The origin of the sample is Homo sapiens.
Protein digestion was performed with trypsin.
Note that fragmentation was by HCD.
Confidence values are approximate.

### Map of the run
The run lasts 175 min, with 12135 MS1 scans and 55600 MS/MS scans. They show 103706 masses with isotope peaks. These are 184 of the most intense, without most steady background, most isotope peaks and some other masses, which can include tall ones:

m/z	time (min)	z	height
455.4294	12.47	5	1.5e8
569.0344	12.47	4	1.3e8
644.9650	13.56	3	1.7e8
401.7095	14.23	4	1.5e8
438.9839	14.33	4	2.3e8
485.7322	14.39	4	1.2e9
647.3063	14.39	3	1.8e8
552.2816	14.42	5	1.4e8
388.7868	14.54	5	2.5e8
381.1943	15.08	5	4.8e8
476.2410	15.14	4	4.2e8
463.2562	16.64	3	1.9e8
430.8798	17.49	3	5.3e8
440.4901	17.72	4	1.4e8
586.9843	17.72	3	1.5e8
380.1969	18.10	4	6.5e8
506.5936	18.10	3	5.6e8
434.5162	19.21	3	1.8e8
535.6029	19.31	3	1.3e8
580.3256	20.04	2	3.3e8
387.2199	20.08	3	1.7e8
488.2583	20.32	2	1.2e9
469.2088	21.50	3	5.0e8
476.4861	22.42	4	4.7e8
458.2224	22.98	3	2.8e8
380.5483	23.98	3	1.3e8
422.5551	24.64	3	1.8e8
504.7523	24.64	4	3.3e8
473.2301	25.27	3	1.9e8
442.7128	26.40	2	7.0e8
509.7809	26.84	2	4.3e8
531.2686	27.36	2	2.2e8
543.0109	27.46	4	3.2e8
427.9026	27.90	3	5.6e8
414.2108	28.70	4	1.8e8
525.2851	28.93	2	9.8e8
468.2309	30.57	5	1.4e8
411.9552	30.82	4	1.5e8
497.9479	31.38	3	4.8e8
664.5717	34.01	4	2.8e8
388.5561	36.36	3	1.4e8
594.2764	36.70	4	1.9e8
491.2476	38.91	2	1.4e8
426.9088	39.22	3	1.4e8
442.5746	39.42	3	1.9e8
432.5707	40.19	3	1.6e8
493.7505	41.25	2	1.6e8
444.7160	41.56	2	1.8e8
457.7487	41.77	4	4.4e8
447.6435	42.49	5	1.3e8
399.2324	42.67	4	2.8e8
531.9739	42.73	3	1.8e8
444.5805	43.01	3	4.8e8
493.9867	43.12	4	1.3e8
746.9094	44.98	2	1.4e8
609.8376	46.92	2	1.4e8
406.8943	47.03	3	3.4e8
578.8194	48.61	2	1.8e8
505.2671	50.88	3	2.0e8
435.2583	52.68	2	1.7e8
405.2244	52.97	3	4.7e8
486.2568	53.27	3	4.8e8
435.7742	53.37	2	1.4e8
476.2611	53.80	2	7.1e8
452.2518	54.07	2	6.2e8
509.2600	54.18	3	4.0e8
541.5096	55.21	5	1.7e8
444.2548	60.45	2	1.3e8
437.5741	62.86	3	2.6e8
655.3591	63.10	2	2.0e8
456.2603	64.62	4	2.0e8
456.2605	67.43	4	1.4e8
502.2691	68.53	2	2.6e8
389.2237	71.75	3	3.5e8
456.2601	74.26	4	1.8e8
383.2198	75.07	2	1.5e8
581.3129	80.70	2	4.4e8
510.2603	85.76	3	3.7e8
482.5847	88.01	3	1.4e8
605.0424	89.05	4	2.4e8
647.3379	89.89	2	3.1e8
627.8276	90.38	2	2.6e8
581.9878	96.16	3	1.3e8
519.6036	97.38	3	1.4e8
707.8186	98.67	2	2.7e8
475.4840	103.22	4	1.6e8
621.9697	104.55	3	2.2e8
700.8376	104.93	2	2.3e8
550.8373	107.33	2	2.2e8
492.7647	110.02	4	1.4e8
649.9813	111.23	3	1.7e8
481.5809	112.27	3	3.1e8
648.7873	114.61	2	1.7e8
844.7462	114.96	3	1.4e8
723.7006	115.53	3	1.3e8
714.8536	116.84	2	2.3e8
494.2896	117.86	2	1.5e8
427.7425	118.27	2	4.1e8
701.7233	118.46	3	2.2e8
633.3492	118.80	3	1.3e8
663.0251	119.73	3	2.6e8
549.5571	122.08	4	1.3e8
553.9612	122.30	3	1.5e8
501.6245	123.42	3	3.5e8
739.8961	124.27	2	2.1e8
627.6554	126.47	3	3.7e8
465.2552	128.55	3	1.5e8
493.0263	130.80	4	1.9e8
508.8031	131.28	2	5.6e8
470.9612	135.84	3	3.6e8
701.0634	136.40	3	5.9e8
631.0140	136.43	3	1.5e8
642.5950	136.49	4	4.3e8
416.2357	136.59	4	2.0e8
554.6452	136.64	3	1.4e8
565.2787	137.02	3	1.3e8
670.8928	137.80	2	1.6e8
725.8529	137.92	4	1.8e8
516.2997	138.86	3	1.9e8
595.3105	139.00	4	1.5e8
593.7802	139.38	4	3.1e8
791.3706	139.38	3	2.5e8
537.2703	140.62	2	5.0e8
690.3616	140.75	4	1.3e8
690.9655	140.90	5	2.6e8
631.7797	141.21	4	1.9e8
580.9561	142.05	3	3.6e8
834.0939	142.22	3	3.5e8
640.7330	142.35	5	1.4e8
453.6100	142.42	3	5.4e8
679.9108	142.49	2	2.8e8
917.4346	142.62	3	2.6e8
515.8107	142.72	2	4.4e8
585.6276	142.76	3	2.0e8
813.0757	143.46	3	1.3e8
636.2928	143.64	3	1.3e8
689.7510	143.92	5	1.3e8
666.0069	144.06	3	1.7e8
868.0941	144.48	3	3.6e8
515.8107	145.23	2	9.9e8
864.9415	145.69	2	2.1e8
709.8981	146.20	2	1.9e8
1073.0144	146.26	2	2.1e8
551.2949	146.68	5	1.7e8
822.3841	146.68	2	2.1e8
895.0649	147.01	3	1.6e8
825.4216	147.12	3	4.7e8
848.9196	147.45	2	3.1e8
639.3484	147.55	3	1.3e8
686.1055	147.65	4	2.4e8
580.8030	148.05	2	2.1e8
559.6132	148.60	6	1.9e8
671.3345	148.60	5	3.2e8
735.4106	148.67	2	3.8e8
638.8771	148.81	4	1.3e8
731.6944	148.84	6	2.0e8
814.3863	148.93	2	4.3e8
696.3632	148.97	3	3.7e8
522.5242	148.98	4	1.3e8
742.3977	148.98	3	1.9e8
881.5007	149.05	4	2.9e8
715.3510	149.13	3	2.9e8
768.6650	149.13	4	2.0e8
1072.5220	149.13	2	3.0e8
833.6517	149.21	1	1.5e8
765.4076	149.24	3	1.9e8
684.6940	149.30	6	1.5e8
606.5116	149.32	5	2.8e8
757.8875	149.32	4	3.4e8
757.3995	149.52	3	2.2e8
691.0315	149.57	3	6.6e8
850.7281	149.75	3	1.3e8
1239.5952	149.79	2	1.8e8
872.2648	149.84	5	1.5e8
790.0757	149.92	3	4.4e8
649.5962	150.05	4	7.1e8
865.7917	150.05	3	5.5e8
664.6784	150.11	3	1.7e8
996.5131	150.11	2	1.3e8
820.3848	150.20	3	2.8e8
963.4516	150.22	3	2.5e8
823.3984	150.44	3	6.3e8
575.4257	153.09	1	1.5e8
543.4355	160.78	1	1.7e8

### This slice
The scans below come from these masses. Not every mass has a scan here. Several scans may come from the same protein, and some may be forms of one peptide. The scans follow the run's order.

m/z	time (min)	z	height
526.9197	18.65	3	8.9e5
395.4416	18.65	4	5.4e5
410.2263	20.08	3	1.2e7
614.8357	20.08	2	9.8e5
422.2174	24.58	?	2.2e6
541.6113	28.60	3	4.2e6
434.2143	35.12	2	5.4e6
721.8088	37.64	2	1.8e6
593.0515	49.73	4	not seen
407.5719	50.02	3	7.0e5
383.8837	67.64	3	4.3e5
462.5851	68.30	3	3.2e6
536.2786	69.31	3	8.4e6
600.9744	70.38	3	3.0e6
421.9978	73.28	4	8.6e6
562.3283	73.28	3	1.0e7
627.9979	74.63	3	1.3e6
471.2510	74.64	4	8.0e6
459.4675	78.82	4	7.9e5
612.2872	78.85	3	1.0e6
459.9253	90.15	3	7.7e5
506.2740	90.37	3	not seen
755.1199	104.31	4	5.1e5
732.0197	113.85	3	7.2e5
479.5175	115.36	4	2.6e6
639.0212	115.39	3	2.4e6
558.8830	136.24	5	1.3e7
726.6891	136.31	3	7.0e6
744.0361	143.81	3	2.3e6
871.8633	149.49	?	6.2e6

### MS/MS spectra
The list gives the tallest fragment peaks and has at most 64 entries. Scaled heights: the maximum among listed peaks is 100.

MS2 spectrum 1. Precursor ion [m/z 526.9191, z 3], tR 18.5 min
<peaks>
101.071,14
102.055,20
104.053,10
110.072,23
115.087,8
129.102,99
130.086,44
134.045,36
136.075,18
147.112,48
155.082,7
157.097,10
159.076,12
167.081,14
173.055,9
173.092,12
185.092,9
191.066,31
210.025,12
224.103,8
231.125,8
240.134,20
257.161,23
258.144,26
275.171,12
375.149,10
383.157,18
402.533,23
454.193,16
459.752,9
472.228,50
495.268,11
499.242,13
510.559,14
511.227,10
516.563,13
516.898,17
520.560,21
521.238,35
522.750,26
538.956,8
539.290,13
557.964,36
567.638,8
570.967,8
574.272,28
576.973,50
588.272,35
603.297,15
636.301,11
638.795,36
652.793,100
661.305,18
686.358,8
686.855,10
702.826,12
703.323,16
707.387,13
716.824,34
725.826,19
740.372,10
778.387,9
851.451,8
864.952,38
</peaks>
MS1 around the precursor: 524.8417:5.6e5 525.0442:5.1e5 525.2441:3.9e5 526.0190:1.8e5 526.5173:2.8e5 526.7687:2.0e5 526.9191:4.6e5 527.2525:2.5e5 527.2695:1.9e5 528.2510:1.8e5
Best candidate: RSRWNQDTMEQK
How sure: fairly high
Fragment ions:
b(10) 2+	652.793
y(1)-H2O	129.102
b(7) 2+	472.228
y(1)	147.112
y(1)-NH3	130.086
precursor-NH3 3+	521.238
b(9) 2+	588.272
b(11) 2+	716.824
b(8) 2+	522.750
y(2)-NH3	258.144
y(2)-H2O	257.161
immonium E	102.055
y(11)-H2O 2+ M+1	703.323
immonium Q	101.071
y(2)	275.171
y(11)-H2O 2+	702.826
y(5)	636.301
immonium M	104.053

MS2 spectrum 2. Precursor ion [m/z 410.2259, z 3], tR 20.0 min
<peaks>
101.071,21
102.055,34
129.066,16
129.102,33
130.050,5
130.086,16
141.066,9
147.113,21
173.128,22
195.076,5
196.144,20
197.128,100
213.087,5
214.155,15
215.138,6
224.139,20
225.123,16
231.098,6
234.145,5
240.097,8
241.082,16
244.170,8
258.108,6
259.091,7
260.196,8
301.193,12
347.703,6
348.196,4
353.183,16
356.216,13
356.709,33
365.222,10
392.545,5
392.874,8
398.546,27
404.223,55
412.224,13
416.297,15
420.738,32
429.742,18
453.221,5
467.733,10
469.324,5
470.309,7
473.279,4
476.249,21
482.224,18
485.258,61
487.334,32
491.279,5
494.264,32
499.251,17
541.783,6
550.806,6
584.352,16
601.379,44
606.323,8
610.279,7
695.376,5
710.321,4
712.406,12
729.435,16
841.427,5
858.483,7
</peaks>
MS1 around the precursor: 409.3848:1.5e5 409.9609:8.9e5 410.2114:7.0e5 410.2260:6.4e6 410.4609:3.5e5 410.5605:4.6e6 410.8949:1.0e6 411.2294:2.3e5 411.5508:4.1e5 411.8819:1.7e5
Best candidate: QLEEQNARLK
How sure: high
Fragment ions:
y(8)-H2O 2+	485.258
precursor-H2O 3+	404.223
y(5)	601.379
immonium E	102.055
y(1)-H2O	129.102
y(6)-NH3 2+	356.709
y(8) 2+	494.264
y(7)-H2O 2+	420.738
y(4)	487.334
y(1)	147.113
a(1)	101.071
b(2)-H2O	224.139
y(7) 2+	429.742
b(4)-H2O	482.224
b(2)-NH3	225.123
y(6)	729.435
b(3)-H2O	353.183
y(1)-NH3	130.086
y(5)-NH3	584.352
int(EE-H2O)	241.082
y(3)	416.297
a(2)	214.155
y(5) 2+	301.193
y(6)-NH3	712.406
y(6) 2+	365.222
int(EQ-H2O)	240.097
y(2)	260.196
y(4) 2+	244.170
b(5)-H2O	610.279
int(EE)	259.091
y(7)	858.483
y(4)-NH3	470.309
y(9) 2+	550.806
int(EQ)	258.108
int(EE-CO)	231.098
b(9) 2+	541.783
y(4)-H2O	469.324

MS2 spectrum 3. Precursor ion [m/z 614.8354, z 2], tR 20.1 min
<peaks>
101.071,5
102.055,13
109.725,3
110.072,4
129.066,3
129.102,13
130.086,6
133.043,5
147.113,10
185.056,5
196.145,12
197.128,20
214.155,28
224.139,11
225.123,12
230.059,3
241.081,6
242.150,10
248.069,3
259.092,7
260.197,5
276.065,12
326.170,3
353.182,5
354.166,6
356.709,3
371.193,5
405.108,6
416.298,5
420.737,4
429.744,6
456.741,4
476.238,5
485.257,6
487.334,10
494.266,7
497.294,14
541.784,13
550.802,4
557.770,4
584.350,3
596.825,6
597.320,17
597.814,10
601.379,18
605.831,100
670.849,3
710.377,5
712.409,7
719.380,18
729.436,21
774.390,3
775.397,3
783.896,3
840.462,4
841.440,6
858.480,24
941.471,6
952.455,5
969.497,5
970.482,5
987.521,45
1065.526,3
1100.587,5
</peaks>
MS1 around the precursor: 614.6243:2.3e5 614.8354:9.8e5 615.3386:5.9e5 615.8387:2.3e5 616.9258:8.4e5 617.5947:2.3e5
Same neutral mass as scan 2, in a different charge state and at about the same time. Shared peaks include that scan's y(3), y(4), y(5), y(6), y(7), y(7) 2+, y(8) 2+ and y(9) 2+.
Best candidate: QLEEQNARLK
How sure: high
Fragment ions:
precursor-H2O 2+	605.831
y(8)	987.521
a(2)	214.155
y(7)	858.480
y(6)	729.436
y(5)	601.379
b(9) 2+	541.784
immonium E	102.055
y(1)-H2O	129.102
b(2)-NH3	225.123
b(2)-H2O	224.139
y(1)	147.113
y(4)	487.334
b(2)	242.150
int(EE)	259.092
y(6)-NH3	712.409
y(8) 2+	494.266
y(1)-NH3	130.086
b(3)-NH3	354.166
y(7) 2+	429.744
y(8)-H2O 2+	485.257
int(EE-H2O)	241.081
b(8)-NH3	952.455
b(3)-H2O	353.182
b(3)	371.193
b(8)-H2O 2+	476.238
y(3)	416.298
a(1)	101.071
y(2)	260.197
y(9) 2+	550.802
y(7)-H2O	840.462
y(7)-H2O 2+	420.737
b(9)-NH3	1065.526
y(5)-NH3	584.350
y(6)-NH3 2+	356.709

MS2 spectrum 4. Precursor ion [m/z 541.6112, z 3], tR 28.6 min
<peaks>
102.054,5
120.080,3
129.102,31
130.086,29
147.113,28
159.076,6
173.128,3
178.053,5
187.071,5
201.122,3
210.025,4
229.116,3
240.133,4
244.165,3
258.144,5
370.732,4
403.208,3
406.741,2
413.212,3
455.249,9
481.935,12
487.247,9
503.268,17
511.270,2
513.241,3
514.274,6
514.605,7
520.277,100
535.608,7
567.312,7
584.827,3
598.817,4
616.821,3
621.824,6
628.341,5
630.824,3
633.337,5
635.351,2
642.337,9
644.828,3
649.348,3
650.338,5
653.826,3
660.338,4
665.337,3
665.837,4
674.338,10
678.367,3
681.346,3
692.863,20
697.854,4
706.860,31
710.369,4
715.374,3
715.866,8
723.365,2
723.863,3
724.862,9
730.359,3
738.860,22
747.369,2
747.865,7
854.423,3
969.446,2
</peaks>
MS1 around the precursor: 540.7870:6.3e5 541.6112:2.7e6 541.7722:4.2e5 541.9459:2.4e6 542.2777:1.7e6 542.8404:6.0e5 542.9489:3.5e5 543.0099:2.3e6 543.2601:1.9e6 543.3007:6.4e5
Best candidate: DALVRM(+15.99)RDLSSSEK
How sure: fairly high
Fragment ions:
precursor-CH4SO 3+	520.277
y(1)-H2O	129.102
y(1)-NH3	130.086
y(1)	147.113
b(13) 2+	738.860
y(13) 3+	503.268
b(12) 2+	674.338
b(8) 2+	487.247
precursor-H2O 3+	535.608
a(2)	159.076
b(2)	187.071
immonium E	102.054
y(2)-H2O	258.144
y(6)	650.338
b(12)-H2O 2+ M+1	665.837
y(12)-NH3 2+	710.369
b(12)-H2O 2+	665.337
b(11) 2+	630.824
y(11)-NH3 2+	653.826

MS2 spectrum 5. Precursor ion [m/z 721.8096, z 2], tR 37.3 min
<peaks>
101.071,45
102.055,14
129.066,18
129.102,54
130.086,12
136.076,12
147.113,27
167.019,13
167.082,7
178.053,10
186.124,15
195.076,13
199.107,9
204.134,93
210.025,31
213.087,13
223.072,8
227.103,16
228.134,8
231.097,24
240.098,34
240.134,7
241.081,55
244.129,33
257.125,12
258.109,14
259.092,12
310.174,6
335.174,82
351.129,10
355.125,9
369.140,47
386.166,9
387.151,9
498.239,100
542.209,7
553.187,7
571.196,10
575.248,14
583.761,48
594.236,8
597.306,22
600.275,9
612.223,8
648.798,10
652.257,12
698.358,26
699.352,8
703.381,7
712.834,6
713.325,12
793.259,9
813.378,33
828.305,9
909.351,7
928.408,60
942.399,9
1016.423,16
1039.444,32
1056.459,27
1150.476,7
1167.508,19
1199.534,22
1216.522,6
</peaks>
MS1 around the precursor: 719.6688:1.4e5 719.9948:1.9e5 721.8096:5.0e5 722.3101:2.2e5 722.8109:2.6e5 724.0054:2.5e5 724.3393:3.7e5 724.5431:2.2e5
Best candidate: EEQQDDTVYMGK
How sure: high
Fragment ions:
y(4)	498.239
y(2)	204.134
y(3)	335.174
y(8)	928.408
b(2)-H2O	241.081
y(1)-H2O	129.102
y(10)-H2O 2+	583.761
b(3)-H2O	369.140
immonium Q	101.071
int(EQ-H2O)	240.098
y(7)	813.378
y(9)-NH3	1039.444
y(1)	147.113
y(9)	1056.459
y(6)	698.358
a(2)	231.097
y(5)	597.306
y(10)-NH3	1167.508
y(2)-H2O	186.124
a(1)	102.055
int(EQ)	258.109
int(QQ)	257.125
b(2)	259.092
immonium Y	136.076
y(1)-NH3	130.086
b(3)	387.151
b(7)-H2O	828.305
int(EQQ)	386.166
b(5)-H2O	612.223

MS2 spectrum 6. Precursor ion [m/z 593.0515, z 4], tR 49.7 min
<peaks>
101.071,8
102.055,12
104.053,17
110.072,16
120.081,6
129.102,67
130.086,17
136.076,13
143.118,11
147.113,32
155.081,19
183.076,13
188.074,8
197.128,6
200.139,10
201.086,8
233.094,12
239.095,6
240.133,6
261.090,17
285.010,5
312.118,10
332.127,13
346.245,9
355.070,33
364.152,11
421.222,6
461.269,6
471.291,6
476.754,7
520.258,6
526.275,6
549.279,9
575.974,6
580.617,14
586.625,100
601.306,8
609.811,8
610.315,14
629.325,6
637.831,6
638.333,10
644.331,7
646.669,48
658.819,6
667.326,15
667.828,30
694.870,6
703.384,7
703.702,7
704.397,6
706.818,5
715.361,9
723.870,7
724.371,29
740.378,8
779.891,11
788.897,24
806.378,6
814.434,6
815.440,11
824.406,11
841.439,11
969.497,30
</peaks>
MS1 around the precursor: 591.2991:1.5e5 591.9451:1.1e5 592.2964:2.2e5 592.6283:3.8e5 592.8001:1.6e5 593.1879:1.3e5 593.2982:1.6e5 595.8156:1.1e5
Best candidate: MEAVPDVERKEDKPEGQSPVK via the M+1 peak
How sure: fairly high
Fragment ions:
y(1)-H2O	129.102
y(17) 3+	646.669
y(1)	147.113
y(17) 2+	969.497
y(1)-NH3	130.086
immonium M	104.053
b(2)	261.090
b(3)	332.127
immonium E	102.055
a(2)	233.094
y(8)-NH3	824.406
y(8)	841.439
immonium Q	101.071
y(9)-NH3 2+	476.754
y(15) 3+	575.974
y(8) 2+	421.222

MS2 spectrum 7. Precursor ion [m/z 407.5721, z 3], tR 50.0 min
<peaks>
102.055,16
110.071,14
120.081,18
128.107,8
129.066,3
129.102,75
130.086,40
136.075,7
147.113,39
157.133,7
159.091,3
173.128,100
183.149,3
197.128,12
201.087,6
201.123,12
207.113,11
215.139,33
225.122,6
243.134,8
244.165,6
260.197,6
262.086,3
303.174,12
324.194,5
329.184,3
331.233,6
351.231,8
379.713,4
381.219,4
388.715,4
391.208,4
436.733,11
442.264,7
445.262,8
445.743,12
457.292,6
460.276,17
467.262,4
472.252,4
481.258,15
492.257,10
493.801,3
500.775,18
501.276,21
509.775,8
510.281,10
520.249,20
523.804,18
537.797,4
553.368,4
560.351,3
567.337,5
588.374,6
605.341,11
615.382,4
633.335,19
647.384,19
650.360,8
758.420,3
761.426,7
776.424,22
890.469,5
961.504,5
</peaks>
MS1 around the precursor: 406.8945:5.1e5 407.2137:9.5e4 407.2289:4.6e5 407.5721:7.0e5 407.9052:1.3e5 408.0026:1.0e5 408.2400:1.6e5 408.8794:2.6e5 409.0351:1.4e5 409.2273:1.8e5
Best candidate: SFRELKEAIK
How sure: high
Fragment ions:
y(1)-H2O	129.102
y(1)-NH3	130.086
y(1)	147.113
b(4)	520.249
b(5)	633.335
immonium F	120.081
y(4)	460.276
immonium E	102.055
b(8) 2+	481.258
b(7) 2+	445.743
b(7)-H2O 2+	436.733
a(2)	207.113
a(5)	605.341
a(4)	492.257
y(6) 2+	351.231
b(6)	761.426
y(4)-H2O	442.264
y(5)	588.374
y(3)	331.233
y(2)	260.197
y(9) 2+	567.337
b(8)	961.504
b(7)	890.469
b(3)	391.208
b(9) 2+	537.797
b(6) 2+	381.219
b(8)-H2O 2+	472.252
y(8) 2+	493.801
int(KEA)	329.184

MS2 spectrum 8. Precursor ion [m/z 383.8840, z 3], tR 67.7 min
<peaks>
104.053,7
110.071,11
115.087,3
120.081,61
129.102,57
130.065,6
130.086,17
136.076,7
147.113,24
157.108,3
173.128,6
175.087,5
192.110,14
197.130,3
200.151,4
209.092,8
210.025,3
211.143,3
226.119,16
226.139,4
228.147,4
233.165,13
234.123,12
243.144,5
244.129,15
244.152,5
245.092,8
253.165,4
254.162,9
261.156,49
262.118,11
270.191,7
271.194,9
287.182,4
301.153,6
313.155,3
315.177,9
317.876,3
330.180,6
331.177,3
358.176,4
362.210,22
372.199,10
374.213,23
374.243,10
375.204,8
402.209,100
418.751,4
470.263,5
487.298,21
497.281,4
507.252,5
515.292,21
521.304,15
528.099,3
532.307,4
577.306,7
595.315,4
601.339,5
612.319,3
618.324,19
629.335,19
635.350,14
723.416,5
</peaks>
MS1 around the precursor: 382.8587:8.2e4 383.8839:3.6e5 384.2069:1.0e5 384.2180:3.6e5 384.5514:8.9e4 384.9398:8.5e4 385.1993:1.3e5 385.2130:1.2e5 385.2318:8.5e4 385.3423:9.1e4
Best candidate: RASSLNFLNK
How sure: high
Fragment ions:
b(4)	402.209
immonium F	120.081
y(1)-H2O	129.102
y(2)	261.156
y(1)	147.113
a(4)	374.213
b(5)	515.292
a(5)	487.298
y(5)-NH3	618.324
b(6)	629.335
y(1)-NH3	130.086
y(2)-NH3	244.129
y(4)	521.304
y(5)	635.350
int(NF-CO)	234.123
int(NF)	262.118
y(3)	374.243
b(3)	315.177
int(LNF)	375.204
a(6)	601.339
y(2)-H2O	243.144
b(2)	228.147
a(2)	200.151
a(3)	287.182

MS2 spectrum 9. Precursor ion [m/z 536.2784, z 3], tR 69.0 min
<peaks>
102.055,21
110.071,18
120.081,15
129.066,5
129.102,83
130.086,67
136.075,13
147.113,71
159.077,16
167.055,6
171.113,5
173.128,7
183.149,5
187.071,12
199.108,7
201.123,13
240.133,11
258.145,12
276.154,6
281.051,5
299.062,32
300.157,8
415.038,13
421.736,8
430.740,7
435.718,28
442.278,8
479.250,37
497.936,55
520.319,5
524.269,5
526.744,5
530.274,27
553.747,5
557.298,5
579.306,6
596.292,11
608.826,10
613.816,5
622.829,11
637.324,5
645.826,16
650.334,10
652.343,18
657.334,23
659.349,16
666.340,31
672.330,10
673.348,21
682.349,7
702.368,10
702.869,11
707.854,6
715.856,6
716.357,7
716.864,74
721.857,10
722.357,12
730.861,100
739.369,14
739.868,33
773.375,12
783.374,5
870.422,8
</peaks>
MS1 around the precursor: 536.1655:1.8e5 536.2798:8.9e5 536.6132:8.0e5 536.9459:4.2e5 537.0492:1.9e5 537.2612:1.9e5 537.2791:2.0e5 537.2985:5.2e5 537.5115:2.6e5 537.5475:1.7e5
Relative to scan 4, this peptide measures about 16.00 Da lighter. Recurring here: that scan's b(2), y(1) and y(6). Shifted by that mass, divided by the ion's charge: that scan's b(8) 2+ to 479.250, b(11) 2+ to 622.829, b(12) 2+ to 666.340, b(13) 2+ to 730.861, y(13) 3+ to 497.936.
Best candidate: DALVRMRDLSSSEK
How sure: high
Fragment ions:
b(13) 2+	730.861
y(1)-H2O	129.102
y(1)	147.113
y(1)-NH3	130.086
y(13) 3+	497.936
b(8) 2+	479.250
b(12) 2+	666.340
precursor-H2O 3+	530.274
b(12)-H2O 2+	657.334
immonium E	102.055
y(11)-NH3 2+	645.826
a(2)	159.077
int(LS)	201.123
b(2)	187.071
y(2)-H2O	258.145
b(13)-H2O 2+ M+1	722.357
b(11) 2+	622.829
y(10)-NH3 2+	596.292
y(12)-NH3 2+ M+1	702.869
b(13)-H2O 2+	721.857
y(6)	650.334
y(12)-NH3 2+	702.368
b(7) 2+	421.736
b(3)	300.157
int(LS-CO)	173.128
y(2)	276.154
b(10) 2+	579.306
b(11)-H2O 2+	613.816

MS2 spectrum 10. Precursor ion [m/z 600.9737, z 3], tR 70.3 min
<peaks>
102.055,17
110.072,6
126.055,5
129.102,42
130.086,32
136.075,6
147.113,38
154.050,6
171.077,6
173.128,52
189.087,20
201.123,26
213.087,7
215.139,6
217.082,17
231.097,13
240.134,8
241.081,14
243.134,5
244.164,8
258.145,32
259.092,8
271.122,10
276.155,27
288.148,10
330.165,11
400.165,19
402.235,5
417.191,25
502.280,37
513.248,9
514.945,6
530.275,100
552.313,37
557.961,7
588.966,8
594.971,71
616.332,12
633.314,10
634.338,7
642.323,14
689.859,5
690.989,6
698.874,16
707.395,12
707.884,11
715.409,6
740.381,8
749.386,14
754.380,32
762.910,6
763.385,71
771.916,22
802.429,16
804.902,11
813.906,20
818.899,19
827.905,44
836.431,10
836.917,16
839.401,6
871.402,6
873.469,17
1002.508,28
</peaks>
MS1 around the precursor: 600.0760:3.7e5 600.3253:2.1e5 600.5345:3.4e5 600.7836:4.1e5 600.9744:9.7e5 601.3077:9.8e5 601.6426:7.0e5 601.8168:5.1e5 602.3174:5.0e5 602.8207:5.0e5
Best candidate: EEEGLRAQVRDLEEK
How sure: high
Fragment ions:
b(13) 2+	763.385
precursor-H2O 3+	594.971
b(14) 2+	827.905
y(1)-H2O	129.102
y(1)	147.113
b(13)-H2O 2+	754.380
y(1)-NH3	130.086
y(2)-H2O	258.145
y(2)	276.155
y(13) 2+	771.916
b(14)-H2O 2+	818.899
a(1)	102.055
b(2)-H2O	241.081
b(11) 2+	642.323
a(2)	231.097
y(12) 2+	707.395
y(14) 2+	836.431
y(5)	633.314
b(2)	259.092
y(14) 3+	557.961
y(13) 3+	514.945
y(13)-H2O 2+	762.910
int(LE-CO)	215.139
b(12)-H2O 2+	689.859
int(LE)	243.134
Further peaks fit a co-eluting peptide: SIEASVDVSAPK (2+), giving b(2) 201.123, y(2) 244.164, b(3) 330.165, y(4) 402.235, y(6) 616.332, y(8) 802.429, y(9) 873.469, y(10) 1002.508

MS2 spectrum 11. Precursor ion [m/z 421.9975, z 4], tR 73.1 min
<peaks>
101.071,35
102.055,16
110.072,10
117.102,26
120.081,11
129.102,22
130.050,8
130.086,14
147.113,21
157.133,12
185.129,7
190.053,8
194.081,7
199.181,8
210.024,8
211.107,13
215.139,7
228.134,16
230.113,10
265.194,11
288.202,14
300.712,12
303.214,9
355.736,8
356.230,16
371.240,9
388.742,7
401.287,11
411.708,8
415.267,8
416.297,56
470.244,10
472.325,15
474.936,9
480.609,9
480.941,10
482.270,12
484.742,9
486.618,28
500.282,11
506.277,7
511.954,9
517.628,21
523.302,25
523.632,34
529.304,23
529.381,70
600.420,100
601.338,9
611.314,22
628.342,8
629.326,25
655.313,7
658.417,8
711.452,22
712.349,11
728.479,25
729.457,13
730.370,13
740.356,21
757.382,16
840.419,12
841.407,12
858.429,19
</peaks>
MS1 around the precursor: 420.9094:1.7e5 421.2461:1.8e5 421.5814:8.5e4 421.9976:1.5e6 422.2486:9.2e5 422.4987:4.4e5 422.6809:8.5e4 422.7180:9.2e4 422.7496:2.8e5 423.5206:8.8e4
Best candidate: VQTRLEETQALLRK
How sure: high
Fragment ions:
y(5)	600.420
y(4)	529.381
y(3)	416.297
immonium Q	101.071
y(12) 3+	486.618
y(6)	728.479
y(13) 3+	529.304
y(1)-H2O	129.102
y(6)-NH3	711.452
y(1)	147.113
b(2)	228.134
immonium E	102.055
y(6)-NH3 2+	356.230
y(1)-NH3	130.086
b(2)-NH3	211.107
y(5) 2+	300.712
int(AL-CO)	157.133
int(TRLE)	500.282
y(4) 2+	265.194
int(QT)	230.113
b(8)-H2O 2+	470.244
y(2)	303.214
int(TRL)	371.240
y(7) 2+	415.267
int(AL)	185.129

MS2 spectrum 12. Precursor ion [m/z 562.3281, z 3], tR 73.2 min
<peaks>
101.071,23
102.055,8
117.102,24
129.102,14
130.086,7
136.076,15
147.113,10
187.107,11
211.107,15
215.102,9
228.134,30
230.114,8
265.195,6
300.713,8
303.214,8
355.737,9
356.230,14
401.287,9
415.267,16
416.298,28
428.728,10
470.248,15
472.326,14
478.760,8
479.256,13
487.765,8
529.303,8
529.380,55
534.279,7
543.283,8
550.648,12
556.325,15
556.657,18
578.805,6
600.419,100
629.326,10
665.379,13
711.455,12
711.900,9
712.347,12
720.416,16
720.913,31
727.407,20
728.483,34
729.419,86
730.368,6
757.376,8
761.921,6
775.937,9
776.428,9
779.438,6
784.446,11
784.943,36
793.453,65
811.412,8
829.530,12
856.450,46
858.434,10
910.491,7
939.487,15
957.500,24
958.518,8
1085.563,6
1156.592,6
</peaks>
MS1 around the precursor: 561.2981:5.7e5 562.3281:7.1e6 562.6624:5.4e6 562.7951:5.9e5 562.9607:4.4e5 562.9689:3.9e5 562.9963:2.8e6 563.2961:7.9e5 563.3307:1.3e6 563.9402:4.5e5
Same neutral mass as scan 11, at another charge and at about the same time. Recurring here: that scan's y(3), y(4), y(4) 2+, y(5), y(5) 2+, y(6), y(7) 2+ and y(13) 3+.
Best candidate: VQTRLEETQALLRK
How sure: high
Fragment ions:
y(5)	600.419
y(12) 2+	729.419
y(13) 2+	793.453
y(4)	529.380
b(7)	856.450
y(13)-NH3 2+	784.943
y(6)	728.483
y(12)-NH3 2+	720.913
b(2)	228.134
y(3)	416.298
b(8)	957.500
immonium Q	101.071
b(6)	727.407
precursor-NH3 3+	556.657
y(12)-H2O 2+	720.416
y(7) 2+	415.267
b(2)-NH3	211.107
b(8)-H2O	939.487
b(8)-H2O 2+	470.248
precursor-H2O 3+	556.325
y(1)-H2O	129.102
y(6)-NH3 2+	356.230
b(8) 2+	479.256
y(6)-NH3	711.455
y(7)	829.530
y(13)-H2O 2+	784.446
b(7) 2+	428.728
y(1)	147.113
int(QT)	230.114
y(5) 2+	300.713
y(2)	303.214
y(13) 3+	529.303
immonium E	102.055
b(9) 2+	543.283
y(1)-NH3	130.086
b(9)-H2O 2+	534.279
b(9)	1085.563
b(10)	1156.592
y(4) 2+	265.195
b(10) 2+	578.805

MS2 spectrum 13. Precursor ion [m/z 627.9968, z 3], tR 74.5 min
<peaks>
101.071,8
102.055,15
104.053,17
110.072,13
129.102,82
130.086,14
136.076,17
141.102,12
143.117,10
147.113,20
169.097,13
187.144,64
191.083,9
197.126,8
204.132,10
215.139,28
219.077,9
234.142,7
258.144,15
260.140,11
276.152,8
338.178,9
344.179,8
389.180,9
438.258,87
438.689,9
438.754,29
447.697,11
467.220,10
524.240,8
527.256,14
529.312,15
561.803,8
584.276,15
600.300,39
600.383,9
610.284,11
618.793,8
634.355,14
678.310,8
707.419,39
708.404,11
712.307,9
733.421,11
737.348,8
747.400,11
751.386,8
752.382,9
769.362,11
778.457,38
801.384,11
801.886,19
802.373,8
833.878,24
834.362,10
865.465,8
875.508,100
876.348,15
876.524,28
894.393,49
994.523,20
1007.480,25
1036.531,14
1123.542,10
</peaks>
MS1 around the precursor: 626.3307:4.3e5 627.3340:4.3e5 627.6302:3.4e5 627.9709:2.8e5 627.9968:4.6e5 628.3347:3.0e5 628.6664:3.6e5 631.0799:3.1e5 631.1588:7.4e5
Best candidate: LSHEGPGSELPAGALYRK
How sure: high
Fragment ions:
y(8)	875.508
y(8) 2+	438.258
y(1)-H2O	129.102
b(9)	894.393
y(6)	707.419
y(7)	778.457
b(10)	1007.480
y(1)	147.113
immonium Y	136.076
immonium E	102.055
y(1)-NH3	130.086
immonium H	110.072
b(9) 2+	447.697
b(4)	467.220
b(9)-H2O 2+	438.689
b(3)	338.178
b(5)	524.240
b(7)	678.310

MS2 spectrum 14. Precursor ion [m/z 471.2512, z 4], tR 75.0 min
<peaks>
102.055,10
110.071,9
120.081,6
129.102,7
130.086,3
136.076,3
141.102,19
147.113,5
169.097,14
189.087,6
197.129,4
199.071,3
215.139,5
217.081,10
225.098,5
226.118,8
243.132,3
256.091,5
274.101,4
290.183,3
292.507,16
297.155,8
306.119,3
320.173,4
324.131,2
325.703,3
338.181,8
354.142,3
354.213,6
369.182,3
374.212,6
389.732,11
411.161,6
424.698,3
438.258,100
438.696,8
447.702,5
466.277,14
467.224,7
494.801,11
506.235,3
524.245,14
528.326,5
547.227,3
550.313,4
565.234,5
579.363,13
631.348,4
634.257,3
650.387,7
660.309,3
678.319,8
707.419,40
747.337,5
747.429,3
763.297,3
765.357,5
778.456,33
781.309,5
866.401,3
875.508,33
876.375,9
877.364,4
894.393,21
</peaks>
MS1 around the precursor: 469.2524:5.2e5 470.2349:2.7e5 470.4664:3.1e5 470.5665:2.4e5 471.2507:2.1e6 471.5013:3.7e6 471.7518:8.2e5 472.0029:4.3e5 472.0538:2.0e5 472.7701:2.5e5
Same neutral mass as scan 13, at another charge and at about the same time. Recurring here: scan 13's b(7), b(9), b(9) 2+, y(1), y(6), y(7), y(8) and y(8) 2+.
Best candidate: LSHEGPGSELPAGALYRK
How sure: high
Fragment ions:
y(8) 2+	438.258
y(6)	707.419
y(7)	778.456
y(8)	875.508
b(9)	894.393
int(PA-CO)	141.102
y(8) 3+	292.507
int(PA)	169.097
b(5)	524.245
y(3)	466.277
y(4)	579.363
y(7) 2+	389.732
y(9) 2+	494.801
immonium E	102.055
int(SE)	217.081
immonium H	110.071
b(9)-H2O	876.375
b(3)	338.181
int(PAG)	226.118
b(7)	678.319
b(9)-H2O 2+	438.696
int(PAGA)	297.155
y(1)-H2O	129.102
b(4)	467.224
y(6) 2+	354.213
int(SE-CO)	189.087
int(SHEG)	411.161
b(8)	765.357
int(EL-CO)	215.139
b(9) 2+	447.702
int(SH)	225.098
y(1)	147.113
int(GSE-H2O)	256.091
b(8)-H2O	747.337
y(12) 2+	631.348
int(GSE)	274.101
b(3)-H2O	320.173
y(10)-H2O 2+	550.313
int(HEG-H2O)	306.119
y(4) 2+	290.183
immonium Y	136.076
b(7)-H2O	660.309
int(SHE)	354.142
int(EL)	243.132
y(1)-NH3	130.086
int(SE-H2O)	199.071
b(5)-H2O	506.235
y(5) 2+	325.703
a(9)	866.401
int(HEG)	324.131

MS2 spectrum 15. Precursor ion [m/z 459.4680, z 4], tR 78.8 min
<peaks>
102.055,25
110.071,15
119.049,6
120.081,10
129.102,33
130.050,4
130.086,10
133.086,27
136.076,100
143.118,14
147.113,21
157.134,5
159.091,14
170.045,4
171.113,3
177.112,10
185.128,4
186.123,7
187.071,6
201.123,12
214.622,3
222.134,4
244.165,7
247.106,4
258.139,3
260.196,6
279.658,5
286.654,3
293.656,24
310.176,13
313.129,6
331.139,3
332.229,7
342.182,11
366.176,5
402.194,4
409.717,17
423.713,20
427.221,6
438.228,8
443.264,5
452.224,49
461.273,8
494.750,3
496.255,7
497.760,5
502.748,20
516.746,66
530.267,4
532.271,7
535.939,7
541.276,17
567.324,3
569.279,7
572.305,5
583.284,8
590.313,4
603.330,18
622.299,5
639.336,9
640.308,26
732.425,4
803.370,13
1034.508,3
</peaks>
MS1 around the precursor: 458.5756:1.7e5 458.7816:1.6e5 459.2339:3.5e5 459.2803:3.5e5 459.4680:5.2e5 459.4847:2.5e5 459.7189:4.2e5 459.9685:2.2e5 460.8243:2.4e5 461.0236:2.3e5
Best candidate: RRDSAPYGEYGSWYK
How sure: high
Fragment ions:
immonium Y	136.076
b(9) 2+	516.746
b(8) 2+	452.224
y(1)-H2O	129.102
y(5)	640.308
immonium E	102.055
b(5) 2+	293.656
y(1)	147.113
b(7) 2+	423.713
immonium W	159.091
y(2)	310.176
y(6)	803.370
b(6) 2+	342.182
y(1)-NH3	130.086
y(4)	583.284
b(5)-NH3	569.279
y(3)	496.255
int(GSW-H2O)	313.129
int(GE)	187.071
y(5)-H2O	622.299
int(GSW)	331.139
b(4) 2+	258.139
b(3) 2+	214.622

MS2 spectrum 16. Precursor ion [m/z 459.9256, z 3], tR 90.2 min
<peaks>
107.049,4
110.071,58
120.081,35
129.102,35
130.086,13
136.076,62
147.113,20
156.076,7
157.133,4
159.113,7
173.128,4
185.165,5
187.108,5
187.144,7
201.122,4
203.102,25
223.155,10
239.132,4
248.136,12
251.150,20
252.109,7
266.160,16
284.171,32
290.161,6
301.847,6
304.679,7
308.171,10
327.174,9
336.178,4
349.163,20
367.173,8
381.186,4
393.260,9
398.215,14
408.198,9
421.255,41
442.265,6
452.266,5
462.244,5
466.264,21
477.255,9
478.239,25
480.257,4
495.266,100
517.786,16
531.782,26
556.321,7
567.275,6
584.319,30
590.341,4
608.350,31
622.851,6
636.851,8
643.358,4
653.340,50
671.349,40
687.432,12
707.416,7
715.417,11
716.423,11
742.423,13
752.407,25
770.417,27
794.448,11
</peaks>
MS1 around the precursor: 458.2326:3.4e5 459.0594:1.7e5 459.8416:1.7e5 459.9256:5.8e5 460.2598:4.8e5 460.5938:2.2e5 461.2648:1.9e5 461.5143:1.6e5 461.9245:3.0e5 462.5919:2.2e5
Best candidate: HLGIYSVLPNHK
How sure: high
Fragment ions:
y(4)	495.266
immonium Y	136.076
immonium H	110.071
b(6)-H2O	653.340
b(4)	421.255
b(6)	671.349
y(1)-H2O	129.102
y(2)	284.171
y(5)	608.350
b(5)	584.319
b(7)	770.417
y(4)-NH3	478.239
b(7)-H2O	752.407
y(1)	147.113
b(2)	251.150
int(PNH)	349.163
y(2)-H2O	266.160
y(3)	398.215
y(1)-NH3	130.086
a(7)	742.423
y(4) 2+	248.136
y(7)	794.448
a(2)	223.155
b(3)	308.171
b(6)-H2O 2+	327.174
a(4)	393.260
y(4)-H2O	477.255
y(5) 2+	304.679
int(NH)	252.109
y(6)	707.416
a(5)	556.321
int(SV-CO)	159.113
b(3)-H2O	290.161
int(SV)	187.108
int(LPNH)	462.244
b(6) 2+	336.178
a(6)	643.358
y(3)-NH3	381.186

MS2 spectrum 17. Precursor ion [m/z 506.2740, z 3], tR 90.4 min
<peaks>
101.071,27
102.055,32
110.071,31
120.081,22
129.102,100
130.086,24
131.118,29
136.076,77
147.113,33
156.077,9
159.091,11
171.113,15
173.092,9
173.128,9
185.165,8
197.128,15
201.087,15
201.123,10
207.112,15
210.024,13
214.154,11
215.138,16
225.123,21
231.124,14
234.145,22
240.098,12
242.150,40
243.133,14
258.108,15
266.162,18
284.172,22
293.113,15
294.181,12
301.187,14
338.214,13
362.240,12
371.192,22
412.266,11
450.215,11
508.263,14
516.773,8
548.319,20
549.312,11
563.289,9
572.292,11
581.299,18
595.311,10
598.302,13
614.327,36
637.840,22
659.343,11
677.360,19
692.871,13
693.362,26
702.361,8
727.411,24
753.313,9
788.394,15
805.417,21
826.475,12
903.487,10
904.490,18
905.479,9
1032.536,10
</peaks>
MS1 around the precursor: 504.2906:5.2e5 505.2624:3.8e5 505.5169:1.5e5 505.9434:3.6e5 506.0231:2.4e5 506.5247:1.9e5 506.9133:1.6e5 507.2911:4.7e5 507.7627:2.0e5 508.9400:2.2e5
Best candidate: IQLEQVQEWKSK via the M+1 peak
How sure: medium
Not ruled out: IQ(+0.98)LEQVQEWKSK - very low
Deamidation and a 13C precursor both add about 1 Da.
Fragment ions, assuming the first:
y(1)-H2O	129.102
b(2)	242.150
y(1)	147.113
immonium E	102.055
immonium Q	101.071
y(11)-NH3 2+	693.362
y(1)-NH3	130.086
int(QLE)	371.192
y(2)	234.145
y(10) 2+	637.840
b(2)-NH3	225.123
y(6)	805.417
y(4)	548.319
y(5)	677.360
y(7)	904.490
y(9) 2+	581.299
y(6)-NH3	788.394
y(8)-NH3 2+	508.263
y(11)-H2O 2+	692.871
y(3)	362.240
immonium W	159.091
y(5)-H2O	659.343
y(9)-H2O 2+	572.292
a(2)	214.154
b(5)-NH3	595.311
y(8)	1032.536
y(8) 2+	516.773

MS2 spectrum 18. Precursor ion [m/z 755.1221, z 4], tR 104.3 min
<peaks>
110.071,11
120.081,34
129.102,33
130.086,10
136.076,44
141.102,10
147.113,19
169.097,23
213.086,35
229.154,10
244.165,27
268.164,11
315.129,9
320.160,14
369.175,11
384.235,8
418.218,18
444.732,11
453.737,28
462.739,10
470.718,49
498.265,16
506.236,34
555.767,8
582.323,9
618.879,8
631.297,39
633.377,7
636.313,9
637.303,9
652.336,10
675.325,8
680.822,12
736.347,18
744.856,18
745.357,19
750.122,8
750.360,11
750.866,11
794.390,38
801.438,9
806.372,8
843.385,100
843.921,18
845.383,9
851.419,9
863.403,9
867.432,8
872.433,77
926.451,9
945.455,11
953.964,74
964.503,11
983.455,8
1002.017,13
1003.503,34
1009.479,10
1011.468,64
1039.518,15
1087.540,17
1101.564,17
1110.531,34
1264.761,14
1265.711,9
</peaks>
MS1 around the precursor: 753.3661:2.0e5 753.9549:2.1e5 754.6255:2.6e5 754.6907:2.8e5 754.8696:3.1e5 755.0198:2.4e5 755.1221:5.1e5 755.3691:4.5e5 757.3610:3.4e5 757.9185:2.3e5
Best candidate: RVQSC(+57.02)PDPAVYGVVQSGDHIGRTC(+57.02)MVK via the M+1 peak
How sure: high
Fragment ions:
b(7)	843.385
b(16) 2+	872.433
y(17) 2+	953.964
b(9)	1011.468
b(8) 2+	470.718
immonium Y	136.076
b(5)	631.297
y(6)	794.390
int(PD)	213.086
y(18) 2+	1003.503
b(2)-NH3 2+	120.081
b(9) 2+	506.236
b(10)	1110.531
y(1)-H2O	129.102
int(PA)	169.097
y(13) 2+ M+1	745.357
y(1)	147.113
y(15) 2+	843.921
y(13)-NH3 2+	736.347
y(13) 2+	744.856
y(20) 2+	1087.540
y(9)	1101.564
int(VYG)	320.160
y(12) 2+	680.822
int(PAV)	268.164
y(17)-NH3 2+	945.455
immonium H	110.071
precursor-H2O 4+	750.360
y(8)	964.503
int(PA-CO)	141.102
y(1)-NH3	130.086
y(2)-NH3	229.154
b(11) 2+	637.303
y(17) 3+	636.313
y(7)	851.419
b(3)	384.235
b(10) 2+	555.767

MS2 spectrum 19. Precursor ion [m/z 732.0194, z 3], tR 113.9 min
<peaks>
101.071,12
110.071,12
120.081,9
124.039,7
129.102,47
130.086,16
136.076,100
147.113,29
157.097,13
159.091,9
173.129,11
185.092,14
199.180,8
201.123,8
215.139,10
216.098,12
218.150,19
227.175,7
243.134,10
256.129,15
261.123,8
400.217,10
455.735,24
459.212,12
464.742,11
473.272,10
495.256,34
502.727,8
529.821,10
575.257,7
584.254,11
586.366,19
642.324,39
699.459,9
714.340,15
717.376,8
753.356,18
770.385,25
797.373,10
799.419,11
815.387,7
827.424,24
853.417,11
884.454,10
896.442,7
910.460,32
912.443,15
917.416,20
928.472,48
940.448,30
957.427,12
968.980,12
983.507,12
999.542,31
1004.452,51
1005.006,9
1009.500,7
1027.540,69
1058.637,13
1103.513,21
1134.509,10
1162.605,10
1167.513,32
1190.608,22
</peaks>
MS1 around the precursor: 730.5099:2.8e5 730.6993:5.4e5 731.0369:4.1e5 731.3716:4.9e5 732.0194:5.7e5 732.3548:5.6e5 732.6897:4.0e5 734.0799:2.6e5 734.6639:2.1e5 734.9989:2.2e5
Best candidate: IEEREGITVYSM(+15.99)QFGGYAK
How sure: high
Fragment ions:
immonium Y	136.076
b(9)	1027.540
y(9)	1004.452
b(8)	928.472
y(1)-H2O	129.102
y(6)	642.324
y(5)	495.256
b(8)-H2O	910.460
y(10)	1167.513
a(9)	999.542
y(9)-CH4SO	940.448
y(1)	147.113
y(7)	770.385
b(8)-H2O 2+	455.735
b(7)	827.424
b(10)	1190.608
y(10)-CH4SO	1103.513
y(8)	917.416
y(2)	218.150
y(7)-NH3	753.356
y(1)-NH3	130.086
b(4)-NH3 2+	256.129
b(6)	714.340
y(8) 2+	459.212
immonium Q	101.071
b(8) 2+	464.742
y(10) 2+	584.254
y(8)-CH4SO	853.417
a(10)	1162.605
a(2)	215.139
b(2)	243.134
immonium F	120.081
y(2)-NH3	201.123
y(9) 2+	502.727
y(10)-H2O 2+	575.257

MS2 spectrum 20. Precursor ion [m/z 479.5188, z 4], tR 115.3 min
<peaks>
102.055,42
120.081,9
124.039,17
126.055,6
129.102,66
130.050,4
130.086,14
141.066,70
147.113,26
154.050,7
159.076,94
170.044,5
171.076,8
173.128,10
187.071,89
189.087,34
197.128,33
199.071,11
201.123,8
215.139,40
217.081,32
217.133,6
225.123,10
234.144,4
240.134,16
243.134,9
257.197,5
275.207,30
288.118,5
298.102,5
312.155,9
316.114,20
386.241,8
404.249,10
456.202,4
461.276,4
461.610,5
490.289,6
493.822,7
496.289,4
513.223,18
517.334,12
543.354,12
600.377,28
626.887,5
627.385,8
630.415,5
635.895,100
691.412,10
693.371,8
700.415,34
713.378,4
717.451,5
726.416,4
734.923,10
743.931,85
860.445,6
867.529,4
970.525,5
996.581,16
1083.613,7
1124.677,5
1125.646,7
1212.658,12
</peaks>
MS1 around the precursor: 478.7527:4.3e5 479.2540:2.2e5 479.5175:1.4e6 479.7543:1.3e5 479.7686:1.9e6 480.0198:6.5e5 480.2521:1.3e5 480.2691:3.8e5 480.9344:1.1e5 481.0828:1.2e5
Best candidate: GEELSEANVRLSLLEKK
How sure: high
Fragment ions:
y(11) 2+	635.895
a(2)	159.076
b(2)	187.071
y(13) 2+	743.931
y(1)-H2O	129.102
immonium E	102.055
int(EL-CO)	215.139
int(SE-CO)	189.087
y(12) 2+	700.415
int(SE)	217.081
y(2)	275.207
y(10) 2+	600.377
y(1)	147.113
b(3)	316.114
y(1)-NH3	130.086
y(9) 2+	543.354
y(4)	517.334
int(SE-H2O)	199.071
y(13)-H2O 2+	734.923
int(EL-H2O)	225.123
y(12)-H2O 2+	691.412
int(LS-CO)	173.128
y(3)	404.249
int(EL)	243.134
int(LS)	201.123
y(3)-H2O	386.241
y(11)-NH3 2+	627.385
y(8) 2+	493.822
y(2)-H2O	257.197
y(6)	717.451
a(3)	288.118
b(3)-H2O	298.102
y(11)-H2O 2+	626.887
y(5)	630.415
y(13) 3+	496.289

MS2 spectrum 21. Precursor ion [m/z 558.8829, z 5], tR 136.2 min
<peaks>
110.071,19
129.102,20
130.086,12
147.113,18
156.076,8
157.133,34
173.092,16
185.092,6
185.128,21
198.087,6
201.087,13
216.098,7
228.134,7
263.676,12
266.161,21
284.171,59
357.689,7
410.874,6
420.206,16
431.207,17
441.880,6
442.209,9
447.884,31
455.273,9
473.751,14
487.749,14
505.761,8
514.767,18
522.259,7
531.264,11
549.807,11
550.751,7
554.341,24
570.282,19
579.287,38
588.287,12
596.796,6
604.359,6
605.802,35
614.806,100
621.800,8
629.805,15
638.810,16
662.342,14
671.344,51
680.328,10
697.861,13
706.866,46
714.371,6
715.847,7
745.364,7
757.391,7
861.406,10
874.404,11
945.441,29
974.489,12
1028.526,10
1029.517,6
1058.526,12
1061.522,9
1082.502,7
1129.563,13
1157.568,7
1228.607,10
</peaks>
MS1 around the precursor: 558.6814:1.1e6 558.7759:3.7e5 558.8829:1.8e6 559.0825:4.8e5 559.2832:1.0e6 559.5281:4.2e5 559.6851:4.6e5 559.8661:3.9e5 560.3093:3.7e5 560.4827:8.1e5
Best candidate: GVVISEEAATAAVQGAVAMAAPM(+15.99)AGLMEK via the M+1 peak
How sure: very low
Not ruled out: GVVISEEAATAAVQGAVAMAAPMAGLM(+15.99)EK via the M+1 peak - very low; GVVISEEAATAAVQGAVAM(+15.99)AAPMAGLMEK via the M+1 peak - very low
The peaks do not settle the modification site.
Fragment ions, assuming the first:
y(9)-H2O	945.441
a(2)	129.102
y(1)	147.113
y(1)-NH3	130.086
y(8)-H2O	874.404
b(11)	1028.526
b(7)	714.371
y(22)-H2O 2+	1029.517

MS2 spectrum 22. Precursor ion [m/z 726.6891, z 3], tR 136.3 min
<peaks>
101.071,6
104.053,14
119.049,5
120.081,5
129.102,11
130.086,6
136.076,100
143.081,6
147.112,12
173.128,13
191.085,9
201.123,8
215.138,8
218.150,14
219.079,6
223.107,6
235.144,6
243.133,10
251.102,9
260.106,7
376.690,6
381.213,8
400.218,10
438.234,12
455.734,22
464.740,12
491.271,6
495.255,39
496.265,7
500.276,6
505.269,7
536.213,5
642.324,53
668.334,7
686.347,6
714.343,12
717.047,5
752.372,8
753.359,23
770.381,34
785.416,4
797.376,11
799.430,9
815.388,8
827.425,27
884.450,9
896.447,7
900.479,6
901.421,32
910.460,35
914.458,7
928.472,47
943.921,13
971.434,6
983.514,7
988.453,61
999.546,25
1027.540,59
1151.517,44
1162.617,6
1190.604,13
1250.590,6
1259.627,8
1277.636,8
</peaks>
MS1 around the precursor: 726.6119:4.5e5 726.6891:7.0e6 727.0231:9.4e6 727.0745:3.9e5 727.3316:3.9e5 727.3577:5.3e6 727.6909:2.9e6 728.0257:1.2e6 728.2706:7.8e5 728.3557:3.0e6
Compared with scan 19, this peptide measures about 15.99 Da lighter. The peaks in common include that scan's b(8) 2+, b(9), b(10), y(1), y(2), y(5), y(6) and y(7). Shifted by that mass: that scan's y(8) to 901.421, y(9) to 988.453, y(10) to 1151.517.
Best candidate: IEEREGITVYSMQFGGYAK
How sure: high
Fragment ions:
immonium Y	136.076
y(9)	988.453
b(9)	1027.540
y(6)	642.324
b(8)	928.472
y(10)	1151.517
y(5)	495.255
b(8)-H2O	910.460
y(7)	770.381
y(8)	901.421
b(7)	827.425
a(9)	999.546
y(7)-NH3	753.359
b(8)-H2O 2+	455.734
immonium M	104.053
y(2)	218.150
b(10)	1190.604
b(8) 2+	464.740
y(1)	147.112
y(4)	438.234
b(6)	714.343
y(1)-H2O	129.102
b(2)	243.133
int(SM-CO)	191.085
int(YS)	251.102
a(7)	799.430
y(2)-NH3	201.123
y(14)-H2O 2+	752.372
a(2)	215.138
b(11)-H2O	1259.627
b(11)	1277.636
y(3)	381.213
int(MQ)	260.106
b(9)-H2O 2+	505.269
int(SM)	219.079
y(1)-NH3	130.086
int(YS-CO)	223.107
a(6)	686.347
y(9)-NH3	971.434
immonium Q	101.071
a(8)	900.479
y(11)	1250.590
immonium F	120.081

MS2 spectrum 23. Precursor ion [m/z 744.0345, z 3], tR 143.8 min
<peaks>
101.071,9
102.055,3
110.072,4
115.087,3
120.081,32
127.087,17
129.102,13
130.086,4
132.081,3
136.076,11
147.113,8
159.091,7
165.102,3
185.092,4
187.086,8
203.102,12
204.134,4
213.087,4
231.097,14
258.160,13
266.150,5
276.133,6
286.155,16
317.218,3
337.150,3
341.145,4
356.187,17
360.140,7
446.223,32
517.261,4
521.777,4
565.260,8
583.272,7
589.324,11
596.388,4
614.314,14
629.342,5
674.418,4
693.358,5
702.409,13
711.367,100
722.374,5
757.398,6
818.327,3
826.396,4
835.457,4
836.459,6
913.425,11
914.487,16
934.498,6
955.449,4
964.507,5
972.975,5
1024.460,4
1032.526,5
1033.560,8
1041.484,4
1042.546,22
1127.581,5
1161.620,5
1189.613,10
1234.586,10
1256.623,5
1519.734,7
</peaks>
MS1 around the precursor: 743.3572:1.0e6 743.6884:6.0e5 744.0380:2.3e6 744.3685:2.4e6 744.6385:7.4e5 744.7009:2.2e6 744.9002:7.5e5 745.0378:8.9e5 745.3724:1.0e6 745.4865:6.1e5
Best candidate: VWFRIPN(+0.98)QFQSDPPAPSDK
How sure: high
Fragment ions:
y(7)	711.367
immonium F	120.081
y(4)	446.223
b(8)	1042.546
y(7) 2+	356.187
b(2)	286.155
b(7)	914.487
y(6)	614.314
b(5)	702.409
y(1)-H2O	129.102
a(2)	258.160
b(4)	589.324
y(9)	913.425
b(9)	1189.613
immonium Q	101.071
int(PPAPSD)	565.260
y(1)	147.113
b(12)	1519.734
immonium W	159.091
int(QF)	276.133
int(PPA)	266.150
y(7)-H2O	693.358
a(9)	1161.620
y(17) 2+	972.975
int(PN(+0.98))	213.087
int(PN(+0.98)Q)	341.145
y(8)	826.396
y(5)	517.261
b(8) 2+	521.777
int(PS)	185.092
y(10)	1041.484
y(10)-NH3	1024.460
y(1)-NH3	130.086

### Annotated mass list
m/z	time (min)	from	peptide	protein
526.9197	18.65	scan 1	RSRWNQDTMEQK	SF1
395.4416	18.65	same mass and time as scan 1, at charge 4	RSRWNQDTMEQK	SF1
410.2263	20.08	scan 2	QLEEQNARLK	DCTN1
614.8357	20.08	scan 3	QLEEQNARLK	DCTN1
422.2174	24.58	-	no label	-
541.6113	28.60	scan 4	DALVRM(+15.99)RDLSSSEK	DCTN1
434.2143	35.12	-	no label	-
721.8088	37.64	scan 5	EEQQDDTVYMGK	DCTN1
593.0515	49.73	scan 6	MEAVPDVERKEDKPEGQSPVK via the M+1 peak	UBE2O
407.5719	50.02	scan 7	SFRELKEAIK	UBE2O
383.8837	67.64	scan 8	RASSLNFLNK	KLC2
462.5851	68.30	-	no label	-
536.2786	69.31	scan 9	DALVRMRDLSSSEK	DCTN1
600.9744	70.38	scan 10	EEEGLRAQVRDLEEK	DCTN1
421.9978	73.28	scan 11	VQTRLEETQALLRK	DCTN1
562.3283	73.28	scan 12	VQTRLEETQALLRK	DCTN1
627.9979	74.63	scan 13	LSHEGPGSELPAGALYRK	DCTN1
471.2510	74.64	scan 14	LSHEGPGSELPAGALYRK	DCTN1
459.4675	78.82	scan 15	RRDSAPYGEYGSWYK	KLC2
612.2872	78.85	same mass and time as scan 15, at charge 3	RRDSAPYGEYGSWYK	KLC2
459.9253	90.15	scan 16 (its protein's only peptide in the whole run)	HLGIYSVLPNHK	ZBTB16 (rests on one peptide)
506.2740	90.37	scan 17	IQLEQVQEWKSK via the M+1 peak (uncertain)	DCTN1
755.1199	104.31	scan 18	RVQSC(+57.02)PDPAVYGVVQSGDHIGRTC(+57.02)MVK via the M+1 peak	UBE2O
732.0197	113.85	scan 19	IEEREGITVYSM(+15.99)QFGGYAK	HEBP1
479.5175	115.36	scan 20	GEELSEANVRLSLLEKK	DCTN1
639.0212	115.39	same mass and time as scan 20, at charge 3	GEELSEANVRLSLLEKK	DCTN1
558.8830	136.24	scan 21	GVVISEEAATAAVQGAVAMAAPM(+15.99)AGLMEK via the M+1 peak (only a guess)	UBE2O, if the peptide is right
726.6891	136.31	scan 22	IEEREGITVYSMQFGGYAK	HEBP1
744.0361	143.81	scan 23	VWFRIPN(+0.98)QFQSDPPAPSDK	HEBP1
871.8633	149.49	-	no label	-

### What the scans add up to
- Scans 2, 3, 4, 5, 9, 10, 11, 12, 13, 14, 17 and 20: 8 peptides of Dynactin subunit 1 (DCTN1, Q14203). These scans cover residues 216-230, 253-264, 362-385, 963-979, 994-1007, 1134-1151 and 1236-1247 of its 1278 residues.
- Scans 6, 7 and 18: 3 peptides of (E3-independent) E2 ubiquitin-conjugating enzyme (UBE2O, Q9C0C9). These scans cover residues 594-620, 810-819 and 879-899 of its 1292 residues. Scan 21 may belong here too.
- Scans 8 and 15: 2 peptides of Kinesin light chain 2 (KLC2, Q9H0B6). These scans cover residues 425-439 and 579-588 of its 622 residues.
- Scans 19, 22 and 23: 2 peptides of Heme-binding protein 1 (HEBP1, Q9NRV9). These scans cover residues 100-118 and 122-140 of its 189 residues.